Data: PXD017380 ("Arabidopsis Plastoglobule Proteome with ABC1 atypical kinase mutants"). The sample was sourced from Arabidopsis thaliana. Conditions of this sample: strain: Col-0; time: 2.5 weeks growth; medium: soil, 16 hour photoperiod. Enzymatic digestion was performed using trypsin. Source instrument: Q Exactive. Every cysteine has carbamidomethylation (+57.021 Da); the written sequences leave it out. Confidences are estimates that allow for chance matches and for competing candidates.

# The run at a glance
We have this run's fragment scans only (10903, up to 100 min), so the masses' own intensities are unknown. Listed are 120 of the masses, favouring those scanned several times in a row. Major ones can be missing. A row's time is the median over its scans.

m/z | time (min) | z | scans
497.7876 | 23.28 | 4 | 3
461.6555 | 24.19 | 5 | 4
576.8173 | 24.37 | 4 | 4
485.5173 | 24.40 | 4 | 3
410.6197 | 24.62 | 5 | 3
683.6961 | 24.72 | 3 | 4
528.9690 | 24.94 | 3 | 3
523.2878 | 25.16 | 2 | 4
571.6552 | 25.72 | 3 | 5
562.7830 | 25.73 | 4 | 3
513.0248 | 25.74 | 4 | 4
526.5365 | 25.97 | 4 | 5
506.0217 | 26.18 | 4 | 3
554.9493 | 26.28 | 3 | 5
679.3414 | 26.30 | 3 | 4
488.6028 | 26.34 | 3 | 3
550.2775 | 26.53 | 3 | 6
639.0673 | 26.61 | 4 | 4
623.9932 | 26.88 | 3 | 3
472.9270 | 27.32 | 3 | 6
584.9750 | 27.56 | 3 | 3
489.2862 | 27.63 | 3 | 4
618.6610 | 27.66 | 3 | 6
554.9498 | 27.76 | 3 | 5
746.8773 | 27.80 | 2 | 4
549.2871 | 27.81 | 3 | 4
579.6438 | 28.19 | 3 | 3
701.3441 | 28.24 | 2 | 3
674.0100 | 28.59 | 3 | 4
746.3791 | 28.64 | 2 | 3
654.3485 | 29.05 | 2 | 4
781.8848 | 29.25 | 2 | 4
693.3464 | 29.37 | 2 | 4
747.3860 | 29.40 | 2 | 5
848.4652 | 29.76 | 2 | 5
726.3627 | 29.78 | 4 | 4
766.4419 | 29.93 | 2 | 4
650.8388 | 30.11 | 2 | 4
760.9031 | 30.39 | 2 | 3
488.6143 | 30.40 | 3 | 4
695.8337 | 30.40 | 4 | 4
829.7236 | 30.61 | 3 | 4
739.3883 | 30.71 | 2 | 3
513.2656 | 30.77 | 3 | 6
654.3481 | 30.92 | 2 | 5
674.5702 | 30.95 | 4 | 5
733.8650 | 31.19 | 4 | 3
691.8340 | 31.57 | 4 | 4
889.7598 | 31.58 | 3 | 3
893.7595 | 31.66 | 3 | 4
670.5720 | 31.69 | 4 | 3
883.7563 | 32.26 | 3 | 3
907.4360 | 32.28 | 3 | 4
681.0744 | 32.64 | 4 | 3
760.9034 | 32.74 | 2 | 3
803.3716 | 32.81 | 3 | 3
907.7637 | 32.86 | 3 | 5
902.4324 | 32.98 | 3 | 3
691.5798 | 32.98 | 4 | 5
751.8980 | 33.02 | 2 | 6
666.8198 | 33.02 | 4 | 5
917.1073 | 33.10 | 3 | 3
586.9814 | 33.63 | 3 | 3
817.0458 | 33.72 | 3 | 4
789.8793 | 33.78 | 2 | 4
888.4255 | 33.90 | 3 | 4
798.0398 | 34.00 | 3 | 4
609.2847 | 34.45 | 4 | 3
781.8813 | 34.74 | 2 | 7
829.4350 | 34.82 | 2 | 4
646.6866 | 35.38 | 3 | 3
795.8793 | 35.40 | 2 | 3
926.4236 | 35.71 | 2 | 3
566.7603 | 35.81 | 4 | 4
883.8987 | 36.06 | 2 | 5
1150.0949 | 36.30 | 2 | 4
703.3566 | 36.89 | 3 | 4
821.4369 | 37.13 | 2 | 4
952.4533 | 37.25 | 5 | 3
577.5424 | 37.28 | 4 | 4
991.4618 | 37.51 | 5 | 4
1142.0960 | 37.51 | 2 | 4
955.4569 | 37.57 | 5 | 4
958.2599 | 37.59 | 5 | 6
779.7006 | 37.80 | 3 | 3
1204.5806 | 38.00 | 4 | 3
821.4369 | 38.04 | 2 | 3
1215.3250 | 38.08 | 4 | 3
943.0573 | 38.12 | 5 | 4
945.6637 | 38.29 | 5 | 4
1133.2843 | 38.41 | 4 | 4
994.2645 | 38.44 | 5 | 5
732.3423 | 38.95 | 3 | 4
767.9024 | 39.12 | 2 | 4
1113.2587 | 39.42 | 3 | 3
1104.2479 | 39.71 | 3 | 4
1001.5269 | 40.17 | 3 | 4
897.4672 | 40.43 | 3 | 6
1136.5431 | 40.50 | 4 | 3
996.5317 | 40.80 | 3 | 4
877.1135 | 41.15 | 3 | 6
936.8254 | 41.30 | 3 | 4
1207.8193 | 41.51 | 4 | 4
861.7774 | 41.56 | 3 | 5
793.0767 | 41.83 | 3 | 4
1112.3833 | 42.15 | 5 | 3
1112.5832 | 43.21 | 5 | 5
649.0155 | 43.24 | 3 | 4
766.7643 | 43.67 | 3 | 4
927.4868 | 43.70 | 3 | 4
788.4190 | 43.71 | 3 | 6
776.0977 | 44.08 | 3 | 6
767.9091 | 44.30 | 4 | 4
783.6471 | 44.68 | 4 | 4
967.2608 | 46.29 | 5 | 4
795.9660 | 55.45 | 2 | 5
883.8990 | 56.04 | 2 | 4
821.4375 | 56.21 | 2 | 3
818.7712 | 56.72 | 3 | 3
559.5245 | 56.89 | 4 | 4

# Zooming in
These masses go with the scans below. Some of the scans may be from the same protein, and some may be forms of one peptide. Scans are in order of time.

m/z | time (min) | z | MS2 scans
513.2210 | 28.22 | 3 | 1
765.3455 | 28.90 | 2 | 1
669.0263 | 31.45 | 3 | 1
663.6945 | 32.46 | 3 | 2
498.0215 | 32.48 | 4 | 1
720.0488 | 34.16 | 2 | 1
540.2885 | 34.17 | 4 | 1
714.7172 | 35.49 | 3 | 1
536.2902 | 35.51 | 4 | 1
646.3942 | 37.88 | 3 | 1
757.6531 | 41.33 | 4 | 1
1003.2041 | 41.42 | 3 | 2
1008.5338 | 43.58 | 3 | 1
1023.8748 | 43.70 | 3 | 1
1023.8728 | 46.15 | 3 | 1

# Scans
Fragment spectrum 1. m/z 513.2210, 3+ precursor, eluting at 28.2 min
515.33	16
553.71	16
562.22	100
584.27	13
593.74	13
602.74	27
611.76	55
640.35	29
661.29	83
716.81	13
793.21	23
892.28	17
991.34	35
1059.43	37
Suggested sequence: none found

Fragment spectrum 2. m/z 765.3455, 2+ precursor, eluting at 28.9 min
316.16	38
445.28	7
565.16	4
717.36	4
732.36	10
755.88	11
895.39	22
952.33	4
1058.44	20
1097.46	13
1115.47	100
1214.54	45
Suggested sequence: SEVVGYM[+31.9898]GDDNLAK (confidence 0.40)
From: Malate dehydrogenase 1, mitochondrial (At1g53240, Q9ZP06), if the peptide is right
Assigned peaks:
445.28: y4
732.36: y7
895.39: y8
1058.44: y9
1115.47: y10
1214.54: y11
1097.46: y10-H2O

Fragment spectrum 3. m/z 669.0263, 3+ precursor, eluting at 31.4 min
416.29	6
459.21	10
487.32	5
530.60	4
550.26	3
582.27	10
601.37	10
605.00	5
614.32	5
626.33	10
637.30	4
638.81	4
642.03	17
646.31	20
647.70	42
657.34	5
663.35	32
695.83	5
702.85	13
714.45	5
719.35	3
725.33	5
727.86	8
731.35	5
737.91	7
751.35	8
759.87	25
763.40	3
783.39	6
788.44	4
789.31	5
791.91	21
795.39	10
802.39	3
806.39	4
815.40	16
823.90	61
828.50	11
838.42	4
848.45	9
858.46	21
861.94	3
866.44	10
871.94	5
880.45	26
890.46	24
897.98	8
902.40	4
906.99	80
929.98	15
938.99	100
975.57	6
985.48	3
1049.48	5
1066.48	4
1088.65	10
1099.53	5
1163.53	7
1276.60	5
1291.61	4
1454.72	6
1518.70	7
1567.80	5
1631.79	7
Suggested sequence: KPGM[+15.9949]TRDDLFNINAGIVK (confidence 0.99)
From: Malate dehydrogenase 1, mitochondrial (At1g53240, Q9ZP06) (or a close relative)
Assigned peaks:
416.29: y4
487.32: y5
601.37: y6
714.45: y7
828.50: y8
975.57: y9
1088.65: y10
737.91: y13²⁺
788.44: y14²⁺
861.94: y15²⁺
890.46: y16²⁺
938.99: y17²⁺
802.39: b7
459.21: b8²⁺
1291.61: b11
646.31: b11²⁺
702.85: b12²⁺
759.87: b13²⁺
795.39: b14²⁺
823.90: b15²⁺
880.45: b16²⁺
929.98: b17²⁺
858.46: y16-CH4SO²⁺
906.99: y17-CH4SO²⁺
637.30: b11-H2O²⁺
815.40: b15-NH3²⁺
871.94: b16-NH3²⁺
647.70: precursor-CH4SO³⁺
663.35: precursor-NH3³⁺

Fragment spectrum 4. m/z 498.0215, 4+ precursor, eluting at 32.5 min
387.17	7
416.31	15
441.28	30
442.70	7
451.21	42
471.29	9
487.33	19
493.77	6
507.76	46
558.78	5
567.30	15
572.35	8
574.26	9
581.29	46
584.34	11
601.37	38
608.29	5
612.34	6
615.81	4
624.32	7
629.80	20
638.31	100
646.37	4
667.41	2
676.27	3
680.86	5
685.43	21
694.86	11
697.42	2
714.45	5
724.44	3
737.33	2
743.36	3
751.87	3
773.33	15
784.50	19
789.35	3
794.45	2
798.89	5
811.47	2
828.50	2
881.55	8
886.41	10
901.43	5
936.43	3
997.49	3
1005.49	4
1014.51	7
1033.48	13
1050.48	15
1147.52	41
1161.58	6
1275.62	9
Against scan 3, this peptide measures about 16.00 Da lighter. The peaks in common include scan 3's y5, y6, y7 and y8. Shifted by that mass, divided by the ion's charge: scan 3's b8²⁺ to 451.21, b11 to 1275.62, b11²⁺ to 638.31, b12²⁺ to 694.86, b13²⁺ to 751.87.
Suggested sequence: KPGMTRDDLFNINAGIVK (confidence 0.90)
From: Malate dehydrogenase 1, mitochondrial (At1g53240, Q9ZP06) (or a close relative)
Assigned peaks:
487.33: y5
601.37: y6
714.45: y7
828.50: y8
901.43: b8
451.21: b8²⁺
1014.51: b9
507.76: b9²⁺
1161.58: b10
581.29: b10²⁺
1275.62: b11
638.31: b11²⁺
694.86: b12²⁺
751.87: b13²⁺
584.34: y6-NH3
697.42: y7-NH3
811.47: y8-NH3
442.70: b8-NH3²⁺
997.49: b9-NH3
629.80: b11-NH3²⁺
743.36: b13-NH3²⁺
493.77: precursor-NH3⁴⁺
387.17: internal RDD

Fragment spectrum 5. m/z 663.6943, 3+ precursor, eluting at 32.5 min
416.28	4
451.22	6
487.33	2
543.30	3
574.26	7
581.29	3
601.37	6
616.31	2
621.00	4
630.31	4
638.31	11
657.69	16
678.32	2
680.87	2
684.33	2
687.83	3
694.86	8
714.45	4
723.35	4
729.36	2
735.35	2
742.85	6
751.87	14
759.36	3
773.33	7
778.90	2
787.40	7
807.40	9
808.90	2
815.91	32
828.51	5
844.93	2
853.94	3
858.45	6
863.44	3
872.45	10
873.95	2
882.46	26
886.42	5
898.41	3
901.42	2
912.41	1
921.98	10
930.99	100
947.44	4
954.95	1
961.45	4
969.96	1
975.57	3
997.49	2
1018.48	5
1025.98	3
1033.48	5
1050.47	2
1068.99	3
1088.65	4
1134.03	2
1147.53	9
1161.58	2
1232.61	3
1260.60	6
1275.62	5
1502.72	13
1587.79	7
The same neutral mass as scan 4, in a different charge state and at about the same time. Recurring here: that scan's b11, b11²⁺, b12²⁺, b13²⁺, y5, y6, y7 and y8.
Suggested sequence: KPGMTRDDLFNINAGIVK (confidence 0.99)
From: Malate dehydrogenase 1, mitochondrial (At1g53240, Q9ZP06) (or a close relative)
Assigned peaks:
487.33: y5
601.37: y6
714.45: y7
828.51: y8
975.57: y9
1088.65: y10
853.94: y15²⁺
882.46: y16²⁺
930.99: y17²⁺
901.42: b8
451.22: b8²⁺
1161.58: b10
581.29: b10²⁺
1275.62: b11
638.31: b11²⁺
694.86: b12²⁺
1502.72: b13
751.87: b13²⁺
787.40: b14²⁺
815.91: b15²⁺
872.45: b16²⁺
921.98: b17²⁺
844.93: y15-H2O²⁺
873.95: y16-NH3²⁺
997.49: b9-NH3
807.40: b15-NH3²⁺
863.44: b16-H2O²⁺
657.69: precursor-H2O³⁺

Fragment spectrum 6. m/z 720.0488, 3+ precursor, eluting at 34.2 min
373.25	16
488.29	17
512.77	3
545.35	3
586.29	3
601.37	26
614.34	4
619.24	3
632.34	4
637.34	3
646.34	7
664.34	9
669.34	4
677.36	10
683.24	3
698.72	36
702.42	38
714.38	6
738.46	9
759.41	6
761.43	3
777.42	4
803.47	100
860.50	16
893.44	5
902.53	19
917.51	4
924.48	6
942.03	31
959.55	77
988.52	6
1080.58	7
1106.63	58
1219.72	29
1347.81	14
Suggested sequence: AGM[+15.9949]YDEKKLFGVTTLDVVR (confidence 0.99)
From: Malate dehydrogenase 1, mitochondrial (At1g53240, Q9ZP06)
Assigned peaks:
373.25: y3
488.29: y4
601.37: y5
702.42: y6
803.47: y7
902.53: y8
959.55: y9
1106.63: y10
1219.72: y11
1347.81: y12
738.46: y13²⁺
860.50: y15²⁺
942.03: y16²⁺
683.24: b6
893.44: b16²⁺
619.24: b6-CH4SO
988.52: b9-CH4SO
669.34: b12-H2O²⁺
698.72: precursor-CH4SO³⁺
714.38: precursor-NH3³⁺

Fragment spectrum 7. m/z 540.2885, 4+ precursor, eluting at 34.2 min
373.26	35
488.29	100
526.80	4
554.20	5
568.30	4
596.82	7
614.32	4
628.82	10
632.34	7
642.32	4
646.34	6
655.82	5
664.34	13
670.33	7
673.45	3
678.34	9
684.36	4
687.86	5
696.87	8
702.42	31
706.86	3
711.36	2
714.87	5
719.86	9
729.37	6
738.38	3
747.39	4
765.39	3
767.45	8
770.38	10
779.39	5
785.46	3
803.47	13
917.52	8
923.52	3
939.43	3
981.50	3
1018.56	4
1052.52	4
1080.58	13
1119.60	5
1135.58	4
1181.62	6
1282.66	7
The same neutral mass as scan 6, at another charge and at about the same time. Shared peaks include scan 6's y4, y6 and y7.
Suggested sequence: AGM[+15.9949]YDEKKLFGVTTLDVVR (confidence 0.90)
From: Malate dehydrogenase 1, mitochondrial (At1g53240, Q9ZP06)
Assigned peaks:
373.26: y3
488.29: y4
702.42: y6
803.47: y7
554.20: b5
939.43: b8
1052.52: b9
678.34: b12²⁺
779.39: b14²⁺
785.46: y7-H2O
719.86: b13-H2O²⁺
770.38: b14-H2O²⁺

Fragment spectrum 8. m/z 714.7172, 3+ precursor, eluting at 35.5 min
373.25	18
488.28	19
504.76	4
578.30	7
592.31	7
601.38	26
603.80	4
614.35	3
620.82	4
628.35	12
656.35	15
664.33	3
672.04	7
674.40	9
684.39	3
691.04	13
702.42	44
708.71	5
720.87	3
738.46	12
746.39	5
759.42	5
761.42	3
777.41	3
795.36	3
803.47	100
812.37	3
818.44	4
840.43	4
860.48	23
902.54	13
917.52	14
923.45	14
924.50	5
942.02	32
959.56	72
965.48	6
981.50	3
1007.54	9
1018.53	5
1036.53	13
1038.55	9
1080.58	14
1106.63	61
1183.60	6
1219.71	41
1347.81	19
Relative to scan 6, the neutral mass is about 15.99 Da lighter. Shared peaks include that scan's y8, y9, y10, y11, y12, y13²⁺, y15²⁺ and y16²⁺.
Suggested sequence: AGMYDEKKLFGVTTLDVVR (confidence 0.99)
From: Malate dehydrogenase 1, mitochondrial (At1g53240, Q9ZP06)
Assigned peaks:
488.28: y4
601.38: y5
702.42: y6
803.47: y7
902.54: y8
959.56: y9
1106.63: y10
1219.71: y11
1347.81: y12
674.40: y12²⁺
738.46: y13²⁺
860.48: y15²⁺
942.02: y16²⁺
628.35: y16³⁺
1007.54: y17²⁺
672.04: y17³⁺
691.04: y18³⁺
1036.53: b9
1183.60: b10
720.87: b13²⁺
708.71: precursor-H2O³⁺

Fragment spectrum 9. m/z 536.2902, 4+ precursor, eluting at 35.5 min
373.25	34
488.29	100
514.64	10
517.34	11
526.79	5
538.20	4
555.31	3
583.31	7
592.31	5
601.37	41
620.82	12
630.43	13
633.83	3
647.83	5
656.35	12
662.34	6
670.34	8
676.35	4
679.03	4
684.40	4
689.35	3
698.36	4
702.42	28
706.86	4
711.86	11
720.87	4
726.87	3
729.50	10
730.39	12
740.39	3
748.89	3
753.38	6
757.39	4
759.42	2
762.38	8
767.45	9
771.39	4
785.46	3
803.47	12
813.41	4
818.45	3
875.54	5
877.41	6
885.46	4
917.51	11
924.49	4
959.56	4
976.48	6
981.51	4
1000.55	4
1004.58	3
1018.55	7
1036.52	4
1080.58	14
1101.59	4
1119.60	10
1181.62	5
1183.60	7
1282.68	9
Same neutral mass as scan 8, at another charge and at about the same time. Recurring here: scan 8's b9, b10, b13²⁺, y4, y5, y6, y7 and y9.
Suggested sequence: AGMYDEKKLFGVTTLDVVR (confidence 0.90)
From: Malate dehydrogenase 1, mitochondrial (At1g53240, Q9ZP06)
Assigned peaks:
488.29: y4
601.37: y5
702.42: y6
803.47: y7
959.56: y9
538.20: b5
1036.52: b9
1183.60: b10
670.34: b12²⁺
720.87: b13²⁺
771.39: b14²⁺
885.46: b16²⁺
684.40: y6-H2O
785.46: y7-H2O
711.86: b13-H2O²⁺
762.38: b14-H2O²⁺

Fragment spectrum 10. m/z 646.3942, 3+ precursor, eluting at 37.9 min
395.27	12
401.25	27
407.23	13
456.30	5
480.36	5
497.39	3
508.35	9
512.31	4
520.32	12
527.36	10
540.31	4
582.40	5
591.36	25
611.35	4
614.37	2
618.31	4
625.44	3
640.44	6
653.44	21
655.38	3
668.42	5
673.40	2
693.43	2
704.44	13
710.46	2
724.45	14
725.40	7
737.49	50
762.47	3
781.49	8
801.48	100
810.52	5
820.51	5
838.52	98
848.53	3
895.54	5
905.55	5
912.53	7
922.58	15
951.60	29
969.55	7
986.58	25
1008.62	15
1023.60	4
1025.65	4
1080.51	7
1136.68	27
Suggested sequence: KVAILGAAGGIGQPLALLM[+15.9949]K (confidence 0.95)
From: Malate dehydrogenase 1, mitochondrial (At1g53240, Q9ZP06)
Assigned peaks:
407.23: y3
520.32: y4
591.36: y5
704.44: y6
801.48: y7
401.25: y7²⁺
986.58: y9
582.40: b6
653.44: b7
781.49: b9
838.52: b10
951.60: b11
1008.62: b12
1136.68: b13
527.36: y5-CH4SO
640.44: y6-CH4SO
737.49: y7-CH4SO
912.53: y8-NH3
969.55: y9-NH3
395.27: b4-NH3
508.35: b5-NH3
820.51: b10-H2O
810.52: a10

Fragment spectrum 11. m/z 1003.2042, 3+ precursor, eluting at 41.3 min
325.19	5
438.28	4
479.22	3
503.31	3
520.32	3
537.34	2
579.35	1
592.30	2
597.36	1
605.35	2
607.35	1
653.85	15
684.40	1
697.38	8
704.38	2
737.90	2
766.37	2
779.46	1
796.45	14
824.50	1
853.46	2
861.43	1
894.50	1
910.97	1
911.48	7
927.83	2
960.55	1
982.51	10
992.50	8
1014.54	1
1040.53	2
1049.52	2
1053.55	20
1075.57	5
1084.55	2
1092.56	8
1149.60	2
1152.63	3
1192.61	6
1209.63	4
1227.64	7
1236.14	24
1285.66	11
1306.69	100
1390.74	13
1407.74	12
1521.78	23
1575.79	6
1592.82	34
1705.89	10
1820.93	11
Suggested sequence: LNPLVSSLSLYDIANTPGVAADVGHINTR (confidence 0.99)
From: Malate dehydrogenase 1, mitochondrial (At1g53240, Q9ZP06) (or a close relative)
Assigned peaks:
697.38: y6
796.45: y7
911.48: y8
982.51: y9
1053.55: y10
1152.63: y11
1209.63: y12
1306.69: y13
653.85: y13²⁺
1407.74: y14
704.38: y14²⁺
1521.78: y15
1592.82: y16
1705.89: y17
853.46: y17²⁺
1820.93: y18
910.97: y18²⁺
992.50: y19²⁺
1092.56: y21²⁺
1192.61: y23²⁺
1236.14: y24²⁺
1285.66: y25²⁺
1390.74: y27²⁺
537.34: b5
824.50: b8
1575.79: y16-NH3
1040.53: y20-NH3²⁺
1227.64: y24-NH3²⁺
520.32: b5-NH3
607.35: b6-NH3
894.50: b9-NH3
479.22: internal SLYD
597.36: internal PLVSSL

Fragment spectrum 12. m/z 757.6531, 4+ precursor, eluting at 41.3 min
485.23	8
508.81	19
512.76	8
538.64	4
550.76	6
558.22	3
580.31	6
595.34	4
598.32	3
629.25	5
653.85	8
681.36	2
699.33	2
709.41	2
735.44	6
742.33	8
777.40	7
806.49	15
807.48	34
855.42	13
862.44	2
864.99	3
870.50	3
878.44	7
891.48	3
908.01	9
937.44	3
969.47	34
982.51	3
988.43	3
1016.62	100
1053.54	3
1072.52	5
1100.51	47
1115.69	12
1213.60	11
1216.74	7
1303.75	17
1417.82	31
Suggested sequence: YCPHALINMISNPVNSTVPIAAEIFKK (confidence 0.99)
From: Malate dehydrogenase 1, mitochondrial (At1g53240, Q9ZP06)
Assigned peaks:
735.44: y6
806.49: y7
1016.62: y9
508.81: y9²⁺
1115.69: y10
1216.74: y11
1303.75: y12
1417.82: y13
709.41: y13²⁺
807.48: y15²⁺
538.64: y15³⁺
908.01: y17²⁺
558.22: b4
629.25: b5
742.33: b6
855.42: b7
969.47: b8
485.23: b8²⁺
1100.51: b9
550.76: b9²⁺
1213.60: b10
699.33: b12-NH3²⁺
1072.52: a9

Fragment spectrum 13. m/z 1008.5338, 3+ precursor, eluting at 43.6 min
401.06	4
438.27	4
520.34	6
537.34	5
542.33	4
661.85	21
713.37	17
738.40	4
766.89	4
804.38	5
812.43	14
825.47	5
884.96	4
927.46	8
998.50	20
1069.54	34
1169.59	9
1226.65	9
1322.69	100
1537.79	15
Suggested sequence: LNPLVSSLSLYDIANTPGVAADVGH[+15.9949]INTR (confidence 0.35)
From: Malate dehydrogenase 1, mitochondrial (At1g53240, Q9ZP06) (or a close relative), if the peptide is right
Assigned peaks:
713.37: y6
812.43: y7
927.46: y8
998.50: y9
1069.54: y10
1322.69: y13
661.85: y13²⁺
1537.79: y15
438.27: b4
537.34: b5

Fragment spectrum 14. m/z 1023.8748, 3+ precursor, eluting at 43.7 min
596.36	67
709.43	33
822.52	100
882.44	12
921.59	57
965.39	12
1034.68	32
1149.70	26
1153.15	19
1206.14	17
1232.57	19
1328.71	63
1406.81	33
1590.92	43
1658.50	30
Suggested sequence: SEVVGYMGDDNLAKALEGADLVIIPAGVPR (confidence 0.60)
From: Malate dehydrogenase 1, mitochondrial (At1g53240, Q9ZP06), if the peptide is right
Assigned peaks:
709.43: y7
822.52: y8
921.59: y9
1034.68: y10
1149.70: y11
1406.81: y14
1590.92: y16

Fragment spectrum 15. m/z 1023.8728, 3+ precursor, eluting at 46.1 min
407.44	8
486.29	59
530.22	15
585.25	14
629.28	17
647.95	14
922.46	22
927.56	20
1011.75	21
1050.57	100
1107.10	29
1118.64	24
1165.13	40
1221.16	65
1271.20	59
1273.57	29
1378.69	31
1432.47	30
Suggested sequence: N[+0.9840]GVEEVLDLGPLSDFEKEGLEALKPELK (confidence 0.85)
From: Malate dehydrogenase 1, mitochondrial (At1g53240, Q9ZP06)
Assigned peaks:
486.29: y4
927.56: y8
1050.57: y19²⁺
1107.10: y20²⁺
1221.16: y22²⁺
530.22: b5
629.28: b6
922.46: b17²⁺

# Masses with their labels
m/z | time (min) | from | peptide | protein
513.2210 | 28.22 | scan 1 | unassigned | -
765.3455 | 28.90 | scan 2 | SEVVGYM[+31.9898]GDDNLAK (only a guess) | At1g53240, if the peptide is right
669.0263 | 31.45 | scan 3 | KPGM[+15.9949]TRDDLFNINAGIVK | At1g53240 (or a close relative)
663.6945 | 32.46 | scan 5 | KPGMTRDDLFNINAGIVK | At1g53240 (or a close relative)
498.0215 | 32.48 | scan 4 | KPGMTRDDLFNINAGIVK | At1g53240 (or a close relative)
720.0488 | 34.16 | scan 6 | AGM[+15.9949]YDEKKLFGVTTLDVVR | At1g53240
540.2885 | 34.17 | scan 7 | AGM[+15.9949]YDEKKLFGVTTLDVVR | At1g53240
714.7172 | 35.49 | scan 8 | AGMYDEKKLFGVTTLDVVR | At1g53240
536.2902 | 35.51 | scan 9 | AGMYDEKKLFGVTTLDVVR | At1g53240
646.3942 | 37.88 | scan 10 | KVAILGAAGGIGQPLALLM[+15.9949]K | At1g53240
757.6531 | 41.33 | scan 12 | YCPHALINMISNPVNSTVPIAAEIFKK | At1g53240
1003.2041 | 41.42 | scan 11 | LNPLVSSLSLYDIANTPGVAADVGHINTR | At1g53240 (or a close relative)
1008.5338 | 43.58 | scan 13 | LNPLVSSLSLYDIANTPGVAADVGH[+15.9949]INTR (only a guess) | At1g53240 (or a close relative), if the peptide is right
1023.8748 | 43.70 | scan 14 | SEVVGYMGDDNLAKALEGADLVIIPAGVPR (uncertain) | At1g53240, if the peptide is right
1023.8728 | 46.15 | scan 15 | N[+0.9840]GVEEVLDLGPLSDFEKEGLEALKPELK | At1g53240

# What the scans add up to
- Scans 3, 4, 5, 6, 7, 8, 9, 10, 11, 12 and 15: 6 peptides of Malate dehydrogenase 1, mitochondrial (At1g53240, Q9ZP06). These scans cover residues 31-79, 110-127, 136-181 and 302-329 of its 341 residues. 2 of the peptides could also come from a close relative. Scans 2, 13 and 14 may belong here too.